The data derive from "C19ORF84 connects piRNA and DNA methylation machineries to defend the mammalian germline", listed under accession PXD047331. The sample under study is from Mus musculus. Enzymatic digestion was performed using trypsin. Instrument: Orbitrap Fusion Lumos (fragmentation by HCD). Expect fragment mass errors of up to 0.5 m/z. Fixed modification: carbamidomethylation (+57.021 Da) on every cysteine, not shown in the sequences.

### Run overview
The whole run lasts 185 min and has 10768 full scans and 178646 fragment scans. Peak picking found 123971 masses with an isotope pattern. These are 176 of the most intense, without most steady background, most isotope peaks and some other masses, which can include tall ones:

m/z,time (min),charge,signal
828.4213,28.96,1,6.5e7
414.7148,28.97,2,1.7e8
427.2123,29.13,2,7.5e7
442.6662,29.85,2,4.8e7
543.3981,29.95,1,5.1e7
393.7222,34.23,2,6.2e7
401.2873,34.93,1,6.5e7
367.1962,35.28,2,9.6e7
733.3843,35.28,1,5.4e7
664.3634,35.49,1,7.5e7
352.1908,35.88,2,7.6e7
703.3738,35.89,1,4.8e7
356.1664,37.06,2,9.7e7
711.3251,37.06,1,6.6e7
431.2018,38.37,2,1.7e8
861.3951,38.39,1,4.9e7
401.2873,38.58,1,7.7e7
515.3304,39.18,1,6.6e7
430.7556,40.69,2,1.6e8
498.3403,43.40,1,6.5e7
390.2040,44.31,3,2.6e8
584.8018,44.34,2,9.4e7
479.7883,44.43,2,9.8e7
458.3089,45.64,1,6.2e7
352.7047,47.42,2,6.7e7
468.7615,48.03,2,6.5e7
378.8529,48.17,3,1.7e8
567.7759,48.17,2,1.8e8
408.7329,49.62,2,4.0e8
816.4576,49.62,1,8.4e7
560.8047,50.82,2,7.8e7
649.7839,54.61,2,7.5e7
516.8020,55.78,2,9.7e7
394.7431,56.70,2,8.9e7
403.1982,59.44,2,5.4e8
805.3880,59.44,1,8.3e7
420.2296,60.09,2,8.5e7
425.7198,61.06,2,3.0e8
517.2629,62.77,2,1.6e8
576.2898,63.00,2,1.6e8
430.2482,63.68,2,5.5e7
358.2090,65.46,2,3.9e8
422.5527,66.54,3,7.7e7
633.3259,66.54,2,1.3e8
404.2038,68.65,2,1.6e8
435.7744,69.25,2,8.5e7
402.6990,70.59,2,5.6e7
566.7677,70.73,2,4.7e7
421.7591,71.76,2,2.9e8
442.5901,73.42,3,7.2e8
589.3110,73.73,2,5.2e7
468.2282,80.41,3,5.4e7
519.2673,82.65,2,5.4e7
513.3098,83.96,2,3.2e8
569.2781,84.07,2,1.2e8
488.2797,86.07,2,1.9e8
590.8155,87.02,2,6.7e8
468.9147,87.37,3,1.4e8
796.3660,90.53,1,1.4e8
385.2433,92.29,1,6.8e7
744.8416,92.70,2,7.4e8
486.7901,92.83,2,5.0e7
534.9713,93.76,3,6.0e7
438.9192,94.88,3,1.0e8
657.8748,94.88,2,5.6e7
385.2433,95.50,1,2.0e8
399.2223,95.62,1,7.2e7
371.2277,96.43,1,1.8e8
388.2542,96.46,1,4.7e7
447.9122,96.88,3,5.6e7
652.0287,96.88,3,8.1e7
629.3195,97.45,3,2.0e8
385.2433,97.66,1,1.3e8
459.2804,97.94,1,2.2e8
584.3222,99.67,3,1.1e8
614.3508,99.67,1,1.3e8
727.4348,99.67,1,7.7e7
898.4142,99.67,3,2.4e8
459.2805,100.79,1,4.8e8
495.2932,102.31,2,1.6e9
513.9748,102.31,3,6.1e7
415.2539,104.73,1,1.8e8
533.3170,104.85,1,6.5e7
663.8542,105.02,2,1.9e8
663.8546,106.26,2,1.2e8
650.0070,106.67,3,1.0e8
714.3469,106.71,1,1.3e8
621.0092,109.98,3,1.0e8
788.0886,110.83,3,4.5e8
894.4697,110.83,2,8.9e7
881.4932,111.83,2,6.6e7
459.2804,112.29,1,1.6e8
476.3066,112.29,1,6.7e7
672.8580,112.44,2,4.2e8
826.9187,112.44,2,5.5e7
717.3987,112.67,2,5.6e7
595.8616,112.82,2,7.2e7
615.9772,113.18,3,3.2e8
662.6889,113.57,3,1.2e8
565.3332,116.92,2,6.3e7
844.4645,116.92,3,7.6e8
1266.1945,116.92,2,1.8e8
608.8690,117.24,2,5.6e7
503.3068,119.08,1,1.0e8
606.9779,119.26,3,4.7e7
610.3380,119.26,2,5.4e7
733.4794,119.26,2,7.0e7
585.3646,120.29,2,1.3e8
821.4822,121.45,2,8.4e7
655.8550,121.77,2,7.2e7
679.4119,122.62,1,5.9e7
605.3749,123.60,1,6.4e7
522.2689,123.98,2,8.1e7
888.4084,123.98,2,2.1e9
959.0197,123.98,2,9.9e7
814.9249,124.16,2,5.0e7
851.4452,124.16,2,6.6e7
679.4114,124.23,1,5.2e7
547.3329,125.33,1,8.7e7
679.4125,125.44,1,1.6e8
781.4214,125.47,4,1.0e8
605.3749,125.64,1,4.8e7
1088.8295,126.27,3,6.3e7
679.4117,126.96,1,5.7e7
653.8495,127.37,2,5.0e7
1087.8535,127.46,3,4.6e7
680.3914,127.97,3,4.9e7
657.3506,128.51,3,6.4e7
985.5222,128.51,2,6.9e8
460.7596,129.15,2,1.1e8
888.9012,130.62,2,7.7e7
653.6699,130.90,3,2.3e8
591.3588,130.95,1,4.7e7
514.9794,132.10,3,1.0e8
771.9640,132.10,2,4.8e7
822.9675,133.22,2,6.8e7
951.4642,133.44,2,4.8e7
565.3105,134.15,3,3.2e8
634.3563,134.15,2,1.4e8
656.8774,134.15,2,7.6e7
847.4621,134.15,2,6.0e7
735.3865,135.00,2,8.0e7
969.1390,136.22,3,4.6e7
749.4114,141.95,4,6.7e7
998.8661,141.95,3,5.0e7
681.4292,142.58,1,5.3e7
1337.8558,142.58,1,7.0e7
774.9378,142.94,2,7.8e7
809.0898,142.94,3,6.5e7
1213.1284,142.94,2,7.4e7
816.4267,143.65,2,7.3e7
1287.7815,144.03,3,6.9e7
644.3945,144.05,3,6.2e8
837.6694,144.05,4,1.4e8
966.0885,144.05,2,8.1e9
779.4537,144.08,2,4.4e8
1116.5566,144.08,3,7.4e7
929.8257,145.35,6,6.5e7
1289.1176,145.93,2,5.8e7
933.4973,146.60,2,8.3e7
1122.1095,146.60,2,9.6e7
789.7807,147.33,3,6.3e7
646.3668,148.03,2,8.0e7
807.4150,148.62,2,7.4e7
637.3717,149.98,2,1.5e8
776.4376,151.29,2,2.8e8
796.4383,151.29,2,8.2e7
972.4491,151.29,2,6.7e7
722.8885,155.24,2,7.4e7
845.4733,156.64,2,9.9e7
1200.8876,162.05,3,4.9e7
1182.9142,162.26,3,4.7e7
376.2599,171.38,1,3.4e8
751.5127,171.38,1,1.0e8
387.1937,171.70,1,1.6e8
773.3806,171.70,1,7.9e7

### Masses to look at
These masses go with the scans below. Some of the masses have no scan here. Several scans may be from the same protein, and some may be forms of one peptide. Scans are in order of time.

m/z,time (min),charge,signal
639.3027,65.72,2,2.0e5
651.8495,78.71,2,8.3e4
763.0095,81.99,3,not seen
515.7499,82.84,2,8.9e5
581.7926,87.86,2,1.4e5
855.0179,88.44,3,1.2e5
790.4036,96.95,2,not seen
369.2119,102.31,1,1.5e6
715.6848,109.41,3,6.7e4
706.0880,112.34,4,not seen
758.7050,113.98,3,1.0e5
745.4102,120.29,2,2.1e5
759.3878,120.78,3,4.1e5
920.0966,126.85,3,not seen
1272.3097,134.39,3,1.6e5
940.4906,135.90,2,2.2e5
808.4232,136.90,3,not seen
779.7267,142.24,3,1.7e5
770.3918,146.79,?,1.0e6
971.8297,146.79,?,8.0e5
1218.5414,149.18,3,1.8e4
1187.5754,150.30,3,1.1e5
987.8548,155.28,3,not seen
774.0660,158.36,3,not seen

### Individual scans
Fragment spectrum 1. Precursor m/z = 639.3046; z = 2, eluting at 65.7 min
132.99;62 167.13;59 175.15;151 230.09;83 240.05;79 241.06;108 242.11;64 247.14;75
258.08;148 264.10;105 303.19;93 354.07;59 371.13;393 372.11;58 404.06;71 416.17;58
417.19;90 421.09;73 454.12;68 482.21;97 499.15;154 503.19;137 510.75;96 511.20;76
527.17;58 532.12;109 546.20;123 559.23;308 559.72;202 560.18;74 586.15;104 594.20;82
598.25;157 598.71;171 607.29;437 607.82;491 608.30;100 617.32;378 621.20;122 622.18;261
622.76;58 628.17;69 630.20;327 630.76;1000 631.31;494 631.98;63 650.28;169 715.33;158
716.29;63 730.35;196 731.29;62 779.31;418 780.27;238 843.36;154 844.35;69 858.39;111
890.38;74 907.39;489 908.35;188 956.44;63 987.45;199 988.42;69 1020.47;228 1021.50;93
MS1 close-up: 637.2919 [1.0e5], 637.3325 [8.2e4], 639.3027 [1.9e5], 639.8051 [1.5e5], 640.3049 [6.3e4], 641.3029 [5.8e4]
Fragment ions: 175.15 = y1 +R | 303.19 = y2 +Q | 416.17 = y3 +L | 503.19 = y4 +S | 650.28 = y5 +M(ox) | 779.31 = y6 +E | 907.39 = y7 +Q | 454.12 = y7++ | 1020.47 = y8 +L | 510.75 = y8++ | 559.23 = y9++ +P | 258.08 = b2 +CP | 371.13 = b3 +L | 499.15 = b4 +Q | 628.17 = b5 +E | 890.38 = y7-NH3 | 240.05 = b2-H2O | 354.07 = b3-NH3 | 482.21 = b4-NH3 | 132.99 = a1 | 230.09 = a2 | 630.20 = p-H2O++ | 372.11 = b3 13C | 780.27 = y6 13C | 908.35 = y7 13C | 1021.50 = y8 13C
Top hit: CPLQEM(ox)SLQR
Reliability: 99%
From: ATP-dependent RNA helicase DDX55 (Ddx55, Q6ZPL9)

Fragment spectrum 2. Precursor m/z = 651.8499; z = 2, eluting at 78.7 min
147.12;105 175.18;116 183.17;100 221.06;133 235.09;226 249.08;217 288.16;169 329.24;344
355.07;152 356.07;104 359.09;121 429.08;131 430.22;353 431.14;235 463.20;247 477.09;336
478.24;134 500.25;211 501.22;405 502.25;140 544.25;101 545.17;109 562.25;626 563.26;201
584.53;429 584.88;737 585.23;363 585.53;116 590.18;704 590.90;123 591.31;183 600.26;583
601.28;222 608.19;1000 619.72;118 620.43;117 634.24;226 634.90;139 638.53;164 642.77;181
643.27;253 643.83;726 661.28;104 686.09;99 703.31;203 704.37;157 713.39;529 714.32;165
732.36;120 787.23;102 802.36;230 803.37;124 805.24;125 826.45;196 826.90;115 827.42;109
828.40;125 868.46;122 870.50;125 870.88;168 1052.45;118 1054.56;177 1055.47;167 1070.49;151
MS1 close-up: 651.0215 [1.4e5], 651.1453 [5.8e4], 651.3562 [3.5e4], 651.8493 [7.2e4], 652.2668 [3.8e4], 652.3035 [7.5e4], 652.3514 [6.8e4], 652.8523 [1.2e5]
Fragment ions: 175.18 = y1 +R | 329.24 = y3 +PG | 430.22 = y4 +T | 501.22 = y5 +A | 600.26 = y6 +V | 713.39 = y7 +I | 826.45 = y8 +I | 1054.56 = y11 +GGN | 249.08 = b2 +(pyro)-QH | 477.09 = b5 +GGN | 590.18 = b6 +I | 703.31 = b7 +I | 802.36 = b8 +V | 288.16 = b3-H2O | 221.06 = a2 | 642.77 = p-H2O++ | 643.83 = p-NH3++ | 478.24 = b5 13C | 502.25 = y5 13C | 601.28 = y6 13C | 714.32 = y7 13C | 803.37 = b8 13C
Top hit: (pyro)-QHGGNIIVATPGR
Reliability: 99%
From: ATP-dependent RNA helicase DDX55 (Ddx55, Q6ZPL9)

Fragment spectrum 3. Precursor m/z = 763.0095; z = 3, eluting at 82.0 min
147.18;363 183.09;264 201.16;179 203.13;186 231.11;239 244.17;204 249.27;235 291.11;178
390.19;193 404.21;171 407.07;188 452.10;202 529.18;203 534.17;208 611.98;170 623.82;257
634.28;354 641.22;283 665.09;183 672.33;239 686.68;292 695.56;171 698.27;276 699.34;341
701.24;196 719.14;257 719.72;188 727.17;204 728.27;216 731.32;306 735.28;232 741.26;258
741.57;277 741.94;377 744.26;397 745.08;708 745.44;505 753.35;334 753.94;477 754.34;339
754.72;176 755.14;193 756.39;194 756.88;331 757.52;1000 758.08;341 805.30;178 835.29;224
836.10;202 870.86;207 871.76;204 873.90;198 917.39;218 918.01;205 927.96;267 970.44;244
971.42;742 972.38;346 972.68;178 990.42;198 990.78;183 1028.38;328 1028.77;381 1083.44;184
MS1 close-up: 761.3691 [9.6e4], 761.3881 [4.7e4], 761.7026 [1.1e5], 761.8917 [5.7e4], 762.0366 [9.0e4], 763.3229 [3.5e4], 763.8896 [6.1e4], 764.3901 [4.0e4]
Fragment ions: 147.18 = y1 +K | 231.11 = y4++ +DAQ | 754.34 = b13++ | 745.44 = b13-H2O++ | 971.42 = b17++ or y18++
Top hit: CWTDNGPAFPVVYDFGDAQK
Reliability: 50%
From: Intelectin-1b (Itln1b, Q80ZA0), if the peptide is right

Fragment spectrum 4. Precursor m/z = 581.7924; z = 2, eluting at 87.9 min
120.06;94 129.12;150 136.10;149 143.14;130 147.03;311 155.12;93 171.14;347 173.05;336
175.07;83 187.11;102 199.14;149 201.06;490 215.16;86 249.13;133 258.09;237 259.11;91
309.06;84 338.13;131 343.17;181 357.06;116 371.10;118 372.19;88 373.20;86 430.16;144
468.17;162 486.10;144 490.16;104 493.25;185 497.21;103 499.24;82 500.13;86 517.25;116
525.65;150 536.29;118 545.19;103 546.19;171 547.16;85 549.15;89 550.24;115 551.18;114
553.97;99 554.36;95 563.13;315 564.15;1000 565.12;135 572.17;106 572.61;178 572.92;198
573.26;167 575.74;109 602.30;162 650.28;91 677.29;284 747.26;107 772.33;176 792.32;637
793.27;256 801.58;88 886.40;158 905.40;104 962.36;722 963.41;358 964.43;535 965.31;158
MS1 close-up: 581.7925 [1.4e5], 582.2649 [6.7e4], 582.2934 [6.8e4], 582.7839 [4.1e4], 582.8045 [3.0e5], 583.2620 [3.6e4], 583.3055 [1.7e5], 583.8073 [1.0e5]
Fragment ions: 147.03 = y1 +K | 493.25 = y4 +SCV | 564.15 = y5 +A | 677.29 = y6 +L | 792.32 = y7 +D | 905.40 = y8 +L | 962.36 = y9 +G | 201.06 = b2 +AE | 258.09 = b3 +G | 371.10 = b4 +L | 486.10 = b5 +D | 468.17 = b5-H2O | 173.05 = a2 | 343.17 = a4 | 546.19 = y5-H2O or y10++ | 572.92 = p-H2O++ | 565.12 = y5 13C | 793.27 = y7 13C | 963.41 = y9 13C
Top hit: AEGLDLASCVK
Reliability: 99%
From: ATP-dependent RNA helicase DDX55 (Ddx55, Q6ZPL9)

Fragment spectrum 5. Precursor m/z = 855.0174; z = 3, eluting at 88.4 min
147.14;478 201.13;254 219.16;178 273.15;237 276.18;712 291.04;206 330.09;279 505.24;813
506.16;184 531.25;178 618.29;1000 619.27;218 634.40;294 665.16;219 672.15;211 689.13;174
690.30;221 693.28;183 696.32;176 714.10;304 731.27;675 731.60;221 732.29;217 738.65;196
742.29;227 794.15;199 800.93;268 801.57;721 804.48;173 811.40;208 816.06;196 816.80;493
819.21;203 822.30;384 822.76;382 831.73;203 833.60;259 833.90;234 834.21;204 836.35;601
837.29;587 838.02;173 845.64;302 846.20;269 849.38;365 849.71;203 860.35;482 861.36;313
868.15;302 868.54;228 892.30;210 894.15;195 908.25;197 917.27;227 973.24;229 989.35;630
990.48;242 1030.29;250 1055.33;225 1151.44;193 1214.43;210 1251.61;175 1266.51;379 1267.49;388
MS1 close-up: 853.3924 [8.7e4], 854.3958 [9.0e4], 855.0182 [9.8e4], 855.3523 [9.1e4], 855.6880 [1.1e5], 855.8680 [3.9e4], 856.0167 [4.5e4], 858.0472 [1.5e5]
Fragment ions: 276.18 = y2 +TR | 505.24 = y4 +ND | 618.29 = y5 +L | 731.27 = y6 +L | 860.35 = y7 +E | 989.35 = y8 +E | 1251.61 = y10 +DM(ox) | 714.10 = b12++ | 917.27 = b15++ +M(ox)EE | 973.24 = b16++ +L | 1030.29 = b17++ +L | 742.29 = b7-H3PO4 | 1214.43 = b11-H3PO4 | 665.16 = b12-H3PO4++ | 738.65 = b13-H3PO4++ | 868.15 = b15-H3PO4++ | 822.30 = p-H3PO4+++ | 849.38 = p-H2O+++ | 506.16 = y4 13C | 619.27 = y5 13C | 861.36 = y7 13C | 990.48 = y8 13C
Top hit: KKDEGS(ph)DIDDEDM(ox)EELLNDTR
Reliability: 70%
From: ATP-dependent RNA helicase DDX55 (Ddx55, Q6ZPL9), if the peptide is right

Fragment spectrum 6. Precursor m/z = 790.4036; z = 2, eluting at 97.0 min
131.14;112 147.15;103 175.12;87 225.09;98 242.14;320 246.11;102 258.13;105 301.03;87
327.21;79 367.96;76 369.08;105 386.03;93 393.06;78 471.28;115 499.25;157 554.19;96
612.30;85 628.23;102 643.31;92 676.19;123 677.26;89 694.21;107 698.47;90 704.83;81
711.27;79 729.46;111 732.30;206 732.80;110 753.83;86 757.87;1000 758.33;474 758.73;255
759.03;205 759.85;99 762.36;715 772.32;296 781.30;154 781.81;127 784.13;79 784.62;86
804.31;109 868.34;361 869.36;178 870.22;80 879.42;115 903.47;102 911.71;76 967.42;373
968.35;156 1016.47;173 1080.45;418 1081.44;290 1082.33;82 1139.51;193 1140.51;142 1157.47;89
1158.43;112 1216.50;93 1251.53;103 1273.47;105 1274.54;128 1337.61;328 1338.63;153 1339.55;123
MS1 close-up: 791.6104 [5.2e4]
Fragment ions: 175.12 = y1 +R | 246.11 = y2 +A | 393.06 = y3 +M(ox) | 868.34 = y7 | 967.42 = y8 +V | 1080.45 = y9 +L | 1337.61 = y12 +SGI | 242.14 = b2 +LQ | 386.03 = b4 +SG | 499.25 = b5 +I | 612.30 = b6 +L | 711.27 = b7 +V | 225.09 = b2-NH3 | 369.08 = b4-NH3 | 471.28 = a5 | 869.36 = y7 13C | 968.35 = y8 13C | 1081.44 = y9 13C | 1338.63 = y12 13C
Top hit: LQSGILVCTDVM(ox)AR isolated at M+1
Reliability: 99%
From: ATP-dependent RNA helicase DDX55 (Ddx55, Q6ZPL9)

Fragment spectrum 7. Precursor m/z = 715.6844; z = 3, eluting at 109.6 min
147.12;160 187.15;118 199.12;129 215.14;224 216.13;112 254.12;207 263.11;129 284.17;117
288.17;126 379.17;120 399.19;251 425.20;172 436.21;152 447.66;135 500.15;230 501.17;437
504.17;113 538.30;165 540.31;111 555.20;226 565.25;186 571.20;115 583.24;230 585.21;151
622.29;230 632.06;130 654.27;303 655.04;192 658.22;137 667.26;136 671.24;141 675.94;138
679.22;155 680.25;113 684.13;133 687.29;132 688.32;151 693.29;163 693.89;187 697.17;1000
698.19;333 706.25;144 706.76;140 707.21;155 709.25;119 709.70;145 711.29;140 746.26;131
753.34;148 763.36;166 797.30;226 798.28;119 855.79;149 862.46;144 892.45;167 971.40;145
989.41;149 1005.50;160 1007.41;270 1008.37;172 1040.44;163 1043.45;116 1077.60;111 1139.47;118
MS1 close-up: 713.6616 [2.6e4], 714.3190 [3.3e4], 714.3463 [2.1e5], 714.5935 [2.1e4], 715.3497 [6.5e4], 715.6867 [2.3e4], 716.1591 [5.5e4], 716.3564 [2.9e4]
Fragment ions: 147.12 = y1 +K | 284.17 = y5++ | 753.34 = y7 +EG | 1139.47 = y10 +KEE | 763.36 = b7 | 892.45 = b8 +E | 697.17 = b12++ | 504.17 = b5-NH3 or b9++
Top hit: FSGKTLEENKEEEGPEPPK
Reliability: 90%
From: Peptidyl-prolyl cis-trans isomerase E (Ppie, Q9QZH3)

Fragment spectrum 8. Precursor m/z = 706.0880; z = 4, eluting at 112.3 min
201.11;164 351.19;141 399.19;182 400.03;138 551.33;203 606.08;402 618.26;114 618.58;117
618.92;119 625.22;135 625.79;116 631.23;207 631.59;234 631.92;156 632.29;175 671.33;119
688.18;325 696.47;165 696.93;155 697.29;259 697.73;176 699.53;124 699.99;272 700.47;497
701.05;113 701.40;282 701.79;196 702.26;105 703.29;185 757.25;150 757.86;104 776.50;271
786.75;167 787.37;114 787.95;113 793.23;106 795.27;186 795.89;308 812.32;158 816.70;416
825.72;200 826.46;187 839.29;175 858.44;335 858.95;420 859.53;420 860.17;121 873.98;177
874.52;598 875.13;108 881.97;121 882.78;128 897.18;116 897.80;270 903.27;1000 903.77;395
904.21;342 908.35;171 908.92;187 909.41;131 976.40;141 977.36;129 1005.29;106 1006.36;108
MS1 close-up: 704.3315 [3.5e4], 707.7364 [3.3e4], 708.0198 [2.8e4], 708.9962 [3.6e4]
Fragment ions: 625.22 = y5 | 839.29 = y7 +DV | 976.40 = y8 +H | 795.89 = y13++ | 908.35 = y15++ +PE | 606.08 = y15+++ | 874.52 = y21+++ | 903.27 = y22+++ +S | 201.11 = b2 +IS | 1005.29 = b8
Top hit: ISM(ox)FCHVNPEQVICIHDVSSIYR isolated at M+1
Reliability: 95%
From: CTP synthase 2 (Ctps2, P70303)

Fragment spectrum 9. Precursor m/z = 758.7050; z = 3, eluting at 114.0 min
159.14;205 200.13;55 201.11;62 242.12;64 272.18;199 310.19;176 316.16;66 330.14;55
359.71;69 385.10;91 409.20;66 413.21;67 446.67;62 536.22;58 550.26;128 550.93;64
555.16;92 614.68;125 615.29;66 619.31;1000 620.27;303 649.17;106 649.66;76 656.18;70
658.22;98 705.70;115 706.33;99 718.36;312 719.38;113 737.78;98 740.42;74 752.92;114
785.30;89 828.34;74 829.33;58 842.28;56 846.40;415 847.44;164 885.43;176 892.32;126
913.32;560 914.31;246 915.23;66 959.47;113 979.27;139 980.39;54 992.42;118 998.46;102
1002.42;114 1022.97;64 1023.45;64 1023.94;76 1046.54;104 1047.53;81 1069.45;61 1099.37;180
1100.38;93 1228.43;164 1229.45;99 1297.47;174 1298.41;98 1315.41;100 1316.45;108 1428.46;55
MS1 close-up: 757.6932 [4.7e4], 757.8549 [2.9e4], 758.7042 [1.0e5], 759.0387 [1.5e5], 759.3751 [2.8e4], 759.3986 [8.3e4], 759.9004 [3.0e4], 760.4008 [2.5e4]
Fragment ions: 272.18 = y2 +PR | 409.20 = y3 +H | 619.31 = y5 +PL | 310.19 = y5++ | 718.36 = y6 +V | 359.71 = y6++ | 846.40 = y7 +Q | 959.47 = y8 +L | 1046.54 = y9 +S | 555.16 = b4 | 656.18 = b5 +T | 785.30 = b6 +E | 842.28 = b7 +G | 913.32 = b8 +A | 1099.37 = b9 +W | 550.26 = b9++ | 1228.43 = b10 +E | 614.68 = b10++ | 1315.41 = b11 +S | 658.22 = b11++ | 1428.46 = b12 +L | 1002.42 = b17++ | 1297.47 = b11-H2O | 649.17 = b11-H2O++ | 705.70 = b12-H2O++ | 752.92 = p-H2O+++ | 159.14 = immonium W | 620.27 = y5 13C | 719.38 = y6 13C | 847.44 = y7 13C | 914.31 = b8 13C | 1047.53 = y9 13C | 1100.38 = b9 13C | 1229.45 = b10 13C | 1298.41 = b11-H2O 13C
Top hit: (ac)-M(ox)EHVTEGAWESLQVPLHPR
Reliability: 99%
From: ATP-dependent RNA helicase DDX55 (Ddx55, Q6ZPL9)

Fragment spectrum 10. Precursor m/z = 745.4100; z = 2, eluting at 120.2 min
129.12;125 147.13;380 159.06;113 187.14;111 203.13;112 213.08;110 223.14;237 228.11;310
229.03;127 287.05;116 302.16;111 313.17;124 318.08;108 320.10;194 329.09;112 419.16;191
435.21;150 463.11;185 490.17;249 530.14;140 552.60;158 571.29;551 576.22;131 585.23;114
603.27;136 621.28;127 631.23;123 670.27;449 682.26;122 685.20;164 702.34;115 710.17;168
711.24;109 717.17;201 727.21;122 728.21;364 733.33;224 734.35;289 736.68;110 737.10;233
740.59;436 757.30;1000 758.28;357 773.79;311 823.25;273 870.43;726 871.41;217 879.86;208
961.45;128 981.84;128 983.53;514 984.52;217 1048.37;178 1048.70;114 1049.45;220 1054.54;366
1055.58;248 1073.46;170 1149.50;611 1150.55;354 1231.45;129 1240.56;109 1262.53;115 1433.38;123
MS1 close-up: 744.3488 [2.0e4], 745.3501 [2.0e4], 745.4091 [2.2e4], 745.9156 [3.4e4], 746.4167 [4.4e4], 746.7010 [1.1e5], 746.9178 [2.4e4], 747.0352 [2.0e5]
Fragment ions: 147.13 = y1 +K | 733.33 = y7 | 961.45 = y9 +DI | 1048.37 = y10 +S | 1149.50 = y11 +T | 1262.53 = y12 +I | 228.11 = b3 +GGI | 757.30 = b8 | 129.12 = y1-H2O | 329.09 = y3-H2O | 313.17 = a4 | 758.28 = b8 13C | 1150.55 = y11 13C
Top hit: GGIITSDIGDLTLSK
Reliability: 99%
From: tRNA (carboxymethyluridine(34)-5-O)-methyltransferase ALKBH8 (Alkbh8, Q80Y20)

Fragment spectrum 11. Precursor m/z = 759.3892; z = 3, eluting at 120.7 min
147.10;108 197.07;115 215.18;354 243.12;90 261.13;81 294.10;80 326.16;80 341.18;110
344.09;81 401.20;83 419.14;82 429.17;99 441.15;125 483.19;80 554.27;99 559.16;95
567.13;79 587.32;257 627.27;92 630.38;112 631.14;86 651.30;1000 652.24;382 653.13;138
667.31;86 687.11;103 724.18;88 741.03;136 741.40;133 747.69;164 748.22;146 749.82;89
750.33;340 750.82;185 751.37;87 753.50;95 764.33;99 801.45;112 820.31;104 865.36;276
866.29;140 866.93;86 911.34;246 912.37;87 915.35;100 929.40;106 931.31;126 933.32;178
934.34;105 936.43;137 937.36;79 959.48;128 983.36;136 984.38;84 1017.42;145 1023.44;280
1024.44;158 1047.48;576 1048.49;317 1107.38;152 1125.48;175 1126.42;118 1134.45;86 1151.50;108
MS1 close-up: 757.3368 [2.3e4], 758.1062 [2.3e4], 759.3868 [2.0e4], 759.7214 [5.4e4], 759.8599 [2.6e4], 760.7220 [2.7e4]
Fragment ions: 147.10 = y1 +K | 294.10 = y2 +M(ox) | 441.15 = y3 +F | 554.27 = y4 +L | 651.30 = y5 +P | 326.16 = y5++ | 764.33 = y6 +I | 865.36 = y7 +T | 936.43 = y8 +A | 1023.44 = y9 +S | 1151.50 = y10 +Q | 866.93 = y15++ | 915.35 = y16++ +P | 1017.42 = y18++ +GF | 243.12 = b2 +EL | 341.18 = b6++ | 929.40 = b8 +M(ox)T | 1125.48 = b10 +PV | 627.27 = b11++ +Q | 567.13 = y10-H2O++ | 429.17 = b4-H2O | 911.34 = b8-H2O | 215.18 = a2 | 419.14 = a4 | 753.50 = p-H2O+++ | 652.24 = y5 13C | 866.29 = y7 13C | 912.37 = b8-H2O 13C | 937.36 = y8 13C | 1024.44 = y9 13C | 1126.42 = b10 13C
Top hit: ELGFPHM(ox)TPVQSATIPLFM(ox)K
Reliability: 99%
From: ATP-dependent RNA helicase DDX55 (Ddx55, Q6ZPL9)

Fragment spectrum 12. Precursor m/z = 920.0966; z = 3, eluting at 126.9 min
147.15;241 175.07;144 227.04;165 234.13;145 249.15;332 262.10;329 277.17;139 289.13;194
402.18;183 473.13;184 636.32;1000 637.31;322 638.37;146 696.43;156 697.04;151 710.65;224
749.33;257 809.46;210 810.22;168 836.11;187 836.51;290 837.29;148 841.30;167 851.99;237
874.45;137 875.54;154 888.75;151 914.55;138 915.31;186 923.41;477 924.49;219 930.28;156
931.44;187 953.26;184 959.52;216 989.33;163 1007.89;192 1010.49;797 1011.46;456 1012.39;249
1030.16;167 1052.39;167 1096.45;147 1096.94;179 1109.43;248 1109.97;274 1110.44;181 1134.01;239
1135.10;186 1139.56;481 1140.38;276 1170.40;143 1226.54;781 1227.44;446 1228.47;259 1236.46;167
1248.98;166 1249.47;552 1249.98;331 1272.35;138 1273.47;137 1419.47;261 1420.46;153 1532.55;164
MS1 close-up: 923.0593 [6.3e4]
Fragment ions: 175.07 = y1 +R | 289.13 = y2 +N | 402.18 = y3 +L | 473.13 = y4 +A | 636.32 = y5 +Y | 749.33 = y6 +I | 836.51 = y7 +S | 923.41 = y8 +S | 1010.49 = y9 +S | 1139.56 = y10 +E | 1226.54 = y11 +S | 1249.47 = y23++ | 262.10 = b2 +TC | 1272.35 = b12 | 1419.47 = b13 +F | 710.65 = b13++ | 1532.55 = b14 +L | 234.13 = a2 | 637.31 = y5 13C | 924.49 = y8 13C | 1011.46 = y9 13C | 1140.38 = y10 13C | 1227.44 = y11 13C | 1273.47 = b12 13C | 1420.46 = b13 13C
Top hit: TCSASDIHIDN(deam)GFLSESSSIYALNR
Reliability: 90%
From: Complement factor H (Cfh, P06909)

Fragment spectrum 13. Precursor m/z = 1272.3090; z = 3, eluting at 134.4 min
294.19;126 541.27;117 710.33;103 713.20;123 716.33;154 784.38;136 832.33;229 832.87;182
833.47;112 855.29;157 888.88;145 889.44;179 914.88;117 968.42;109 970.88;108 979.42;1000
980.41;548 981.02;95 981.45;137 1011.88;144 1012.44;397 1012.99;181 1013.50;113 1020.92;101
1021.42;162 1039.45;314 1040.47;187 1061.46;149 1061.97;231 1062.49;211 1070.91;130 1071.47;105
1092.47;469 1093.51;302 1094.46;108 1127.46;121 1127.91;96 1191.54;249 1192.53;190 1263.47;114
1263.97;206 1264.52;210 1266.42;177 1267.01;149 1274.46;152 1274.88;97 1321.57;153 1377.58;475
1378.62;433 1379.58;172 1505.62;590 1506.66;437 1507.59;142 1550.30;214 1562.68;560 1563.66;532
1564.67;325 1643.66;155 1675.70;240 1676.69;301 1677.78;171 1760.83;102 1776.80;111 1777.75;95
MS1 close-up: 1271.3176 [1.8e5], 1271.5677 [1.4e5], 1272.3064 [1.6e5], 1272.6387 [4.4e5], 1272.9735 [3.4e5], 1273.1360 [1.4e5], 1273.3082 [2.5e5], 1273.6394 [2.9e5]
Fragment ions: 710.33 = y6 | 979.42 = y9 +PTA | 1092.47 = y10 +L | 1191.54 = y11 +V | 1377.58 = y13 +GE | 1505.62 = y14 +Q | 1562.68 = y15 +G | 1675.70 = y16 +L | 541.27 = b5 | 1012.44 = b10 | 832.33 = b15++ | 1776.80 = b16 +I | 888.88 = b16++ | 970.88 = b17++ +Y | 1021.42 = b18++ +T | 1070.91 = b19++ +V | 1127.46 = b20++ +L | 1061.46 = b19-H2O++ | 784.38 = a8 | 1266.42 = p-H2O+++ | 980.41 = y9 13C | 1093.51 = y10 13C | 1192.53 = y11 13C | 1378.62 = y13 13C | 1506.66 = y14 13C | 1563.66 = y15 13C | 1676.69 = y16 13C | 1777.75 = b16 13C
Top hit: LGTIRPSSTVM(ox)NM(ox)NEIYTVLGQGEVLPTAFEASEK
Reliability: 90%
From: Tubulointerstitial nephritis antigen-like (Tinagl1, Q99JR5)

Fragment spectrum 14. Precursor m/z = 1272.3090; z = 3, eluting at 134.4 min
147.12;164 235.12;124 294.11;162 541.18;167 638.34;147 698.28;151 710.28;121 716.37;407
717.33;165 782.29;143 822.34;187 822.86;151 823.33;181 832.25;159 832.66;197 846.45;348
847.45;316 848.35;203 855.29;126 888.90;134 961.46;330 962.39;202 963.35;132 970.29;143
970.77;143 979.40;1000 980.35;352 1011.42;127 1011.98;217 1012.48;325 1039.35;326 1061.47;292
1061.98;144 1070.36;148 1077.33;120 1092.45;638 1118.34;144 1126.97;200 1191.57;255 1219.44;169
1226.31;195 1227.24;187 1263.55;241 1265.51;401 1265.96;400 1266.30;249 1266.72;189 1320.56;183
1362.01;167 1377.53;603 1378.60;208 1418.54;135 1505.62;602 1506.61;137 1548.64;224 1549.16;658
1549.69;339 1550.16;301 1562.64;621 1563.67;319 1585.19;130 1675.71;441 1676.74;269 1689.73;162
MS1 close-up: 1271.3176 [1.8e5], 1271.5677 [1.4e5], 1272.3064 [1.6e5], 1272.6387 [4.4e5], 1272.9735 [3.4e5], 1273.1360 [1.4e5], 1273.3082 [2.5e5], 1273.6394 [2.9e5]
The same precursor as scan 13 and at about the same time. Recurring here: scan 13's y6, y9, y10, y11, y13, y14, y15 and y16.
Fragment ions: 147.12 = y1 +K | 710.28 = y6 | 979.40 = y9 +PTA | 1092.45 = y10 +L | 1191.57 = y11 +V | 1320.56 = y12 +E | 1377.53 = y13 +G | 1505.62 = y14 +Q | 1562.64 = y15 +G | 782.29 = y15++ | 1675.71 = y16 +L | 541.18 = b5 | 638.34 = b6 +P | 1012.48 = b10 | 832.25 = b15++ | 888.90 = b16++ +I | 970.29 = b17++ +Y | 1070.36 = b19++ +TV | 1126.97 = b20++ +L | 1219.44 = b22++ +GQ | 1362.01 = b25++ +GEV | 1418.54 = b26++ +L | 961.46 = b17-H2O++ | 1011.98 = b18-H2O++ | 1061.47 = b19-H2O++ | 980.35 = y9 13C | 1378.60 = y13 13C | 1506.61 = y14 13C | 1563.67 = y15 13C | 1676.74 = y16 13C
Top hit: LGTIRPSSTVM(ox)NM(ox)NEIYTVLGQGEVLPTAFEASEK
Reliability: 90%
From: Tubulointerstitial nephritis antigen-like (Tinagl1, Q99JR5)

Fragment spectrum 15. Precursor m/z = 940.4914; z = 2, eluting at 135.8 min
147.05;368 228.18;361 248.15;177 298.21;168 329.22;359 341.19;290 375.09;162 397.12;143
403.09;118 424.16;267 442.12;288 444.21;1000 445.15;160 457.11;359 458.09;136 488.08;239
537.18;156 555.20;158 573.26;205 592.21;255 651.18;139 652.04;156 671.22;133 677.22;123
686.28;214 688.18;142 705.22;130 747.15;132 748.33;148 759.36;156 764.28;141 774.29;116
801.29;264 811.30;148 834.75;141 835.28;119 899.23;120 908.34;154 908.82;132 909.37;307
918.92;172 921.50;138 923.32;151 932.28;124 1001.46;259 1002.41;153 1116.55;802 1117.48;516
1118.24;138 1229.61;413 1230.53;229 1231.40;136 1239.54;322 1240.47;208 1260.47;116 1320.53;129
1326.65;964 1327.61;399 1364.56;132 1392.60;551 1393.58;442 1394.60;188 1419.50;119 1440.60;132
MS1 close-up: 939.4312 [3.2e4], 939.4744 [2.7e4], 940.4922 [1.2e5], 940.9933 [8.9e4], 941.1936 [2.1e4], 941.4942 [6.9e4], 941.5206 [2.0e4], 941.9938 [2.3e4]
Fragment ions: 147.05 = y1 +K | 248.15 = y2 +T | 444.21 = y4 +PV | 573.26 = y5 +E | 686.28 = y6 +L | 801.29 = y7 +D | 1001.46 = y9 +SI | 1116.55 = y10 +D | 1229.61 = y11 +I | 1392.60 = y12 +Y | 228.18 = b2 +LN | 341.19 = b3 +L | 488.08 = b4 +M(ox) | 651.18 = b5 +Y | 764.28 = b6 +I | 555.20 = y5-H2O | 445.15 = y4 13C | 1002.41 = y9 13C | 1117.48 = y10 13C | 1230.53 = y11 13C | 1393.58 = y12 13C
Top hit: LNLM(ox)YIDSIDLEPVTK
Reliability: 99%
From: CTP synthase 2 (Ctps2, P70303)

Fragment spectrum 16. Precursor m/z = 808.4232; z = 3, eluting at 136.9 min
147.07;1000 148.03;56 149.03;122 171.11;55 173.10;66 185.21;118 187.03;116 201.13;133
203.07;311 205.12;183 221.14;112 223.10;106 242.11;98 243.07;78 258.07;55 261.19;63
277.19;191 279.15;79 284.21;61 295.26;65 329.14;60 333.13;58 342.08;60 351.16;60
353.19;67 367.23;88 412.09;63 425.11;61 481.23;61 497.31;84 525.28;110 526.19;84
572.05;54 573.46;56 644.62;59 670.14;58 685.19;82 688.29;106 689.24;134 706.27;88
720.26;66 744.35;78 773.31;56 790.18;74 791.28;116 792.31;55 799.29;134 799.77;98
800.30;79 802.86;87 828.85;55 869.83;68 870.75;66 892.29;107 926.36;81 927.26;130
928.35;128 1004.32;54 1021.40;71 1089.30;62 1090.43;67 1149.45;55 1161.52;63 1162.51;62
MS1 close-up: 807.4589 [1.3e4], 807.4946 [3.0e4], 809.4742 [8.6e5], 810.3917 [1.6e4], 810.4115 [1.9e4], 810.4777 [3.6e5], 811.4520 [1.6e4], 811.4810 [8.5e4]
Fragment ions: 147.07 = y1 +K | 706.27 = y6 | 892.29 = y7 +W | 1021.40 = y8 +E | 1149.45 = y9 +Q | 201.13 = b2 +TV | 1090.43 = b10 | 688.29 = y6-H2O | 689.24 = y6-NH3 | 1004.32 = y8-NH3 | 744.35 = b7-NH3 | 173.10 = a2
Top hit: TVQVVPHITDAIQEWVM(ox)NQAK
Reliability: 90%
From: CTP synthase 2 (Ctps2, P70303)

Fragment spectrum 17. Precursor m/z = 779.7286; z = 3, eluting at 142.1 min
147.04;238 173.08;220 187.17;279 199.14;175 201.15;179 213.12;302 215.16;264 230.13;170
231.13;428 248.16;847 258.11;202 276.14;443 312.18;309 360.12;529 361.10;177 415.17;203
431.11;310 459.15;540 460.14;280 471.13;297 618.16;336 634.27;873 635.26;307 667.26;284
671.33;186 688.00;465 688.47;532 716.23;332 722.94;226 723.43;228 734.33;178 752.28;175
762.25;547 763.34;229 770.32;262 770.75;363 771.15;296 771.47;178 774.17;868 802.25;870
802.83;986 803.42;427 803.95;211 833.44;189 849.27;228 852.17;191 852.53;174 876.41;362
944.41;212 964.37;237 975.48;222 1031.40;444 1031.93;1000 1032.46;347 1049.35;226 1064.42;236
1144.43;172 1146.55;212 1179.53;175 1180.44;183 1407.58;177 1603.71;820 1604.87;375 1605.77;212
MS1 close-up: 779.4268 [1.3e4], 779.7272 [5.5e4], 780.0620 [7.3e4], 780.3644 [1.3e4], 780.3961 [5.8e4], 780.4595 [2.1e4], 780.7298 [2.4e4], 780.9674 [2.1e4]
Fragment ions: 147.04 = y1 +K | 634.27 = y5 | 1064.42 = y9 | 1179.53 = y10 +D | 1407.58 = y12 +DI | 1603.71 = y14 +PV | 802.83 = y14++ | 852.17 = y15++ +V | 1031.93 = y18++ +PDF | 276.14 = b2 +QF | 734.33 = b6 | 688.00 = b12++ | 258.11 = b2-H2O | 471.13 = b4-NH3 | 716.23 = b6-H2O | 248.16 = a2 | 1604.87 = y14 13C
Top hit: QFPDFVPVDIDTDTIPFKDK
Reliability: 90%
From: ATP-dependent RNA helicase DDX55 (Ddx55, Q6ZPL9)

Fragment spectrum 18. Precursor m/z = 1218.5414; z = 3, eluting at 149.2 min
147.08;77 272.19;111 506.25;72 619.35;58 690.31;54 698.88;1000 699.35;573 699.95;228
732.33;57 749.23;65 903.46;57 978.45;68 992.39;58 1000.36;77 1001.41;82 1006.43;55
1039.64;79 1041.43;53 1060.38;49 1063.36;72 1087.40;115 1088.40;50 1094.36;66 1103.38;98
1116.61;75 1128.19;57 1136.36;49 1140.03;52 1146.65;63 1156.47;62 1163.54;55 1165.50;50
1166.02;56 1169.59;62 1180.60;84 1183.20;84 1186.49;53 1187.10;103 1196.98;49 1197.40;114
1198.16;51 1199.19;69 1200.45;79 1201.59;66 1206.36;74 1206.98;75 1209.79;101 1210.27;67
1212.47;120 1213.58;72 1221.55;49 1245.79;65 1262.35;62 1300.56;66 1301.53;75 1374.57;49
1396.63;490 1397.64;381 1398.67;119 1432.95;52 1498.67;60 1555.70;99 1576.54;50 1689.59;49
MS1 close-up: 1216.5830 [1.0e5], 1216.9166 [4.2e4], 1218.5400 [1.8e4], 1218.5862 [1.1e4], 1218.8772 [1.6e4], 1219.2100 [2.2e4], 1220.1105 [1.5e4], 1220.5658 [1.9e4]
Fragment ions: 272.19 = y2 +PR | 506.25 = y4 +SF | 619.35 = y5 +L | 732.33 = y6 +L | 903.46 = y8 +GN | 1000.36 = y9 +P | 1087.40 = y10 +S | 1396.63 = y13 +PPD | 698.88 = y13++ | 749.23 = y14++ +T | 1039.64 = y19++ | 1262.35 = b11 | 1576.54 = b15 | 1689.59 = b16 +L | 1041.43 = b19-H2O++ | 1212.47 = p-H2O+++ | 1088.40 = y10 13C | 1397.64 = y13 13C
Top hit: AEEEECENDGVGGSLLCSYGTPPDSPGNLLSFPR
Reliability: 90%
From: Phosphatidylinositol 5-phosphate 4-kinase type-2 beta (Pip4k2b, Q80XI4)

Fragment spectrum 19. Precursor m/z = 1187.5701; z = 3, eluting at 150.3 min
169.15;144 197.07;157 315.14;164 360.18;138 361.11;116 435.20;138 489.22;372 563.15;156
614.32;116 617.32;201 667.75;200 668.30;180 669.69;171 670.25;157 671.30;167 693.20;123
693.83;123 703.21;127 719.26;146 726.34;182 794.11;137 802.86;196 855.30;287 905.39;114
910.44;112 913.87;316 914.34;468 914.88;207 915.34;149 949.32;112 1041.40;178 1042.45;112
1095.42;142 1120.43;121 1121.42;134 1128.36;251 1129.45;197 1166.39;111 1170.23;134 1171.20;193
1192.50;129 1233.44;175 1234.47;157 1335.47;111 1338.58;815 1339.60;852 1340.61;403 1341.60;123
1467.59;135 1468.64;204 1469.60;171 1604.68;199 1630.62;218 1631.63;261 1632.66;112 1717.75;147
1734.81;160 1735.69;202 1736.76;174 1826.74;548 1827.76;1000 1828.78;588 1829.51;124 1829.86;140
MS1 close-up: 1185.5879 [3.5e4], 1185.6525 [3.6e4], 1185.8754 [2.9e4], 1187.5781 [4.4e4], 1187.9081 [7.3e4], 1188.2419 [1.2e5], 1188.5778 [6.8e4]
Fragment ions: 435.20 = y3 +CQK | 563.15 = y4 +Q | 726.34 = y5 +Y | 855.30 = y6 +E | 1041.40 = y8 +SV | 1128.36 = y9 +S | 1338.58 = y11 +PL | 669.69 = y11++ | 1467.59 = y12 +E | 1630.62 = y13 +Y | 1826.74 = y15 +PV | 914.34 = y15++ | 315.14 = b3 +CGP | 719.26 = b7 | 1120.43 = b11 | 1233.44 = b12 +I | 1734.81 = b17 | 1042.45 = y8 13C | 1129.45 = y9 13C | 1234.47 = b12 13C | 1339.60 = y11 13C | 1631.63 = y13 13C | 1735.69 = b17 13C
Top hit: CGPPPPIDNGDITSLSLPVYEPLSSVEYQCQK
Reliability: 90%
From: Complement factor H (Cfh, P06909)

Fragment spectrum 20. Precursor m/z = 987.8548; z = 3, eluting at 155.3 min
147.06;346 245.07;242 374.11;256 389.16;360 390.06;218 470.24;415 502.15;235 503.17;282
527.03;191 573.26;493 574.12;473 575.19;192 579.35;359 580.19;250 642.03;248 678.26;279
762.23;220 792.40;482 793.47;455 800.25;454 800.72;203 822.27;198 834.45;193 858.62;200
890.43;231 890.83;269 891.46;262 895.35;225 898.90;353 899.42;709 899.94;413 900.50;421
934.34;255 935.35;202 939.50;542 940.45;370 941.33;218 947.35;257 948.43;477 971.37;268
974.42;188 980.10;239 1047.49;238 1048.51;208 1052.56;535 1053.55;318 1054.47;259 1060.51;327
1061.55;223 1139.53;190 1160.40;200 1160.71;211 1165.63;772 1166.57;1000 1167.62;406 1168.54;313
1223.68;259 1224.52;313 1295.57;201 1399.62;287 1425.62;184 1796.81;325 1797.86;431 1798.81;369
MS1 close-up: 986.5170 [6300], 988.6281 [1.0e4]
Fragment ions: 147.06 = y1 +K | 389.16 = y3 +NQ | 502.15 = y4 +I | 573.26 = y5 +A | 947.35 = y8 +NFL | 1060.51 = y9 +I | 1223.68 = y10 +Y | 1796.81 = y15 | 899.42 = y15++ | 792.40 = b9 | 939.50 = b10 +F | 470.24 = b10++ | 1052.56 = b11 +L | 527.03 = b11++ | 1165.63 = b12 +L | 834.45 = b16++ | 890.43 = y15-NH3++ or y15-H2O++ | 1399.62 = b26-NH3++ or b26-H2O++ | 940.45 = b10 13C | 1053.55 = b11 13C | 1061.55 = y9 13C | 1797.86 = y15 13C
Top hit: IGHGGSALVFLLPM(ox)EEAYINFLAINQK
Reliability: 99%
From: ATP-dependent RNA helicase DDX55 (Ddx55, Q6ZPL9)

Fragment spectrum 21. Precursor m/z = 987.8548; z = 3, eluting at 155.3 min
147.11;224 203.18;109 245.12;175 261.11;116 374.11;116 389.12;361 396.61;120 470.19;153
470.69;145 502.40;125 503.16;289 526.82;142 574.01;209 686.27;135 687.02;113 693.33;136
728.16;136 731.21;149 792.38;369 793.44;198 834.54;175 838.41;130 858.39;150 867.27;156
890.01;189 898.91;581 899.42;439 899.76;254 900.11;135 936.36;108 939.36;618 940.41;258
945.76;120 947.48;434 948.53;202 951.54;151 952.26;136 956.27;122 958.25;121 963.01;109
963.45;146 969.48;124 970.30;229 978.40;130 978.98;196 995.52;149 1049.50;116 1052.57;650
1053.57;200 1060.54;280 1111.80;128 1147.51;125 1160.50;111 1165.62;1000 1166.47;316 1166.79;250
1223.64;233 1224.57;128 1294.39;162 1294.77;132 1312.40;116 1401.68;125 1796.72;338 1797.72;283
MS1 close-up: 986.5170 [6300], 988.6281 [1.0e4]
Same precursor as scan 20 and at about the same time. Shared peaks include scan 20's b12, b16++, y1, y3, y8, y9, y10 and y15.
Fragment ions: 147.11 = y1 +K | 389.12 = y3 +NQ | 686.27 = y6 +LAI | 947.48 = y8 +NF | 1060.54 = y9 +I | 1223.64 = y10 +Y | 1294.77 = y11 +A | 1796.72 = y15 | 898.91 = y15++ | 693.33 = b8 | 792.38 = b9 +V | 396.61 = b9++ | 939.36 = b10 +F | 470.19 = b10++ | 1052.57 = b11 +L | 526.82 = b11++ | 1165.62 = b12 +L | 834.54 = b16++ | 951.54 = b18++ +AY | 890.01 = y15-H2O++ | 793.44 = b9 13C | 940.41 = b10 13C | 948.53 = y8 13C | 1053.57 = b11 13C | 1166.47 = b12 13C | 1224.57 = y10 13C | 1797.72 = y15 13C
Top hit: IGHGGSALVFLLPM(ox)EEAYINFLAINQK
Reliability: 99%
From: ATP-dependent RNA helicase DDX55 (Ddx55, Q6ZPL9)

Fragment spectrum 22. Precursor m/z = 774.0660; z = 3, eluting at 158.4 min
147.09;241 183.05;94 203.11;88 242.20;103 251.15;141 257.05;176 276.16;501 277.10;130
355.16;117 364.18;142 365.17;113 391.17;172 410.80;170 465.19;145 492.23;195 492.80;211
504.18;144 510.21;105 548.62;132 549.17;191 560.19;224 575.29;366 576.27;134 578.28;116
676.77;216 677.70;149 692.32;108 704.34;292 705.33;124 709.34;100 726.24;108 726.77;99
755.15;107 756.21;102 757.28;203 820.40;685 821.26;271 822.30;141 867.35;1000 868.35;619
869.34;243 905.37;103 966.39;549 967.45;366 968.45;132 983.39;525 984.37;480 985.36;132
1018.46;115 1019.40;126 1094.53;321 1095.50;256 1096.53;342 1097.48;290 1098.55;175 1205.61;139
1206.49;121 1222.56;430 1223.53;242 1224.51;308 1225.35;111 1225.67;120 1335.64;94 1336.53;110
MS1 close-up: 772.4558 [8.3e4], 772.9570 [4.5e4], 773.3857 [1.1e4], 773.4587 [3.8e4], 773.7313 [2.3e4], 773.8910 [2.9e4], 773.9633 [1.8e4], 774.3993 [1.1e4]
Fragment ions: no ion series assigned
Top hit: unknown

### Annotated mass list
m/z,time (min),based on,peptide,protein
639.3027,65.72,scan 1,CPLQEM(ox)SLQR,Ddx55
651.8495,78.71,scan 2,(pyro)-QHGGNIIVATPGR,Ddx55
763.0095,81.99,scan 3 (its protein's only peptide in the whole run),CWTDNGPAFPVVYDFGDAQK (uncertain),"Itln1b, if the peptide is right (rests on one peptide)"
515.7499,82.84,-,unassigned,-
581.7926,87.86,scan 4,AEGLDLASCVK,Ddx55
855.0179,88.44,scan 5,KKDEGS(ph)DIDDEDM(ox)EELLNDTR (uncertain),"Ddx55, if the peptide is right"
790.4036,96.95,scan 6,LQSGILVCTDVM(ox)AR isolated at M+1,Ddx55
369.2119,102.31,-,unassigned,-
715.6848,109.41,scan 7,FSGKTLEENKEEEGPEPPK,Ppie
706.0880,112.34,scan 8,ISM(ox)FCHVNPEQVICIHDVSSIYR isolated at M+1,Ctps2
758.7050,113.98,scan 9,(ac)-M(ox)EHVTEGAWESLQVPLHPR,Ddx55
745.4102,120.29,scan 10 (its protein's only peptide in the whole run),GGIITSDIGDLTLSK,Alkbh8 (rests on one peptide)
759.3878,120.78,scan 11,ELGFPHM(ox)TPVQSATIPLFM(ox)K,Ddx55
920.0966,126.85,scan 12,TCSASDIHIDN(deam)GFLSESSSIYALNR,Cfh
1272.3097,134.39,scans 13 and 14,LGTIRPSSTVM(ox)NM(ox)NEIYTVLGQGEVLPTAFEASEK,Tinagl1
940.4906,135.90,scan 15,LNLM(ox)YIDSIDLEPVTK,Ctps2
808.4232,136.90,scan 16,TVQVVPHITDAIQEWVM(ox)NQAK,Ctps2
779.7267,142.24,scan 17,QFPDFVPVDIDTDTIPFKDK,Ddx55
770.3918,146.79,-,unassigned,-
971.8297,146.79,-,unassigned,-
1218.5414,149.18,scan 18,AEEEECENDGVGGSLLCSYGTPPDSPGNLLSFPR,Pip4k2b
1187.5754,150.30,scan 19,CGPPPPIDNGDITSLSLPVYEPLSSVEYQCQK,Cfh
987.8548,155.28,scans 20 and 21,IGHGGSALVFLLPM(ox)EEAYINFLAINQK,Ddx55
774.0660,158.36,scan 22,unassigned,-

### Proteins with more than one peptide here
- Scans 1, 2, 4, 6, 9, 11, 17, 20 and 21: 8 peptides of ATP-dependent RNA helicase DDX55 (Ddx55, Q6ZPL9). These scans cover residues 1-19, 26-45, 132-144, 153-163, 317-330, 362-398 and 470-489 of its 600 residues. Scan 5 may belong here too.
- Scans 8, 15 and 16: 3 peptides of CTP synthase 2 (Ctps2, P70303). These scans cover residues 110-130, 230-252 and 332-347 of its 586 residues.
- Scans 12 and 19: 2 peptides of Complement factor H (Cfh, P06909). These scans cover residues 447-471 and 1114-1145 of its 1234 residues.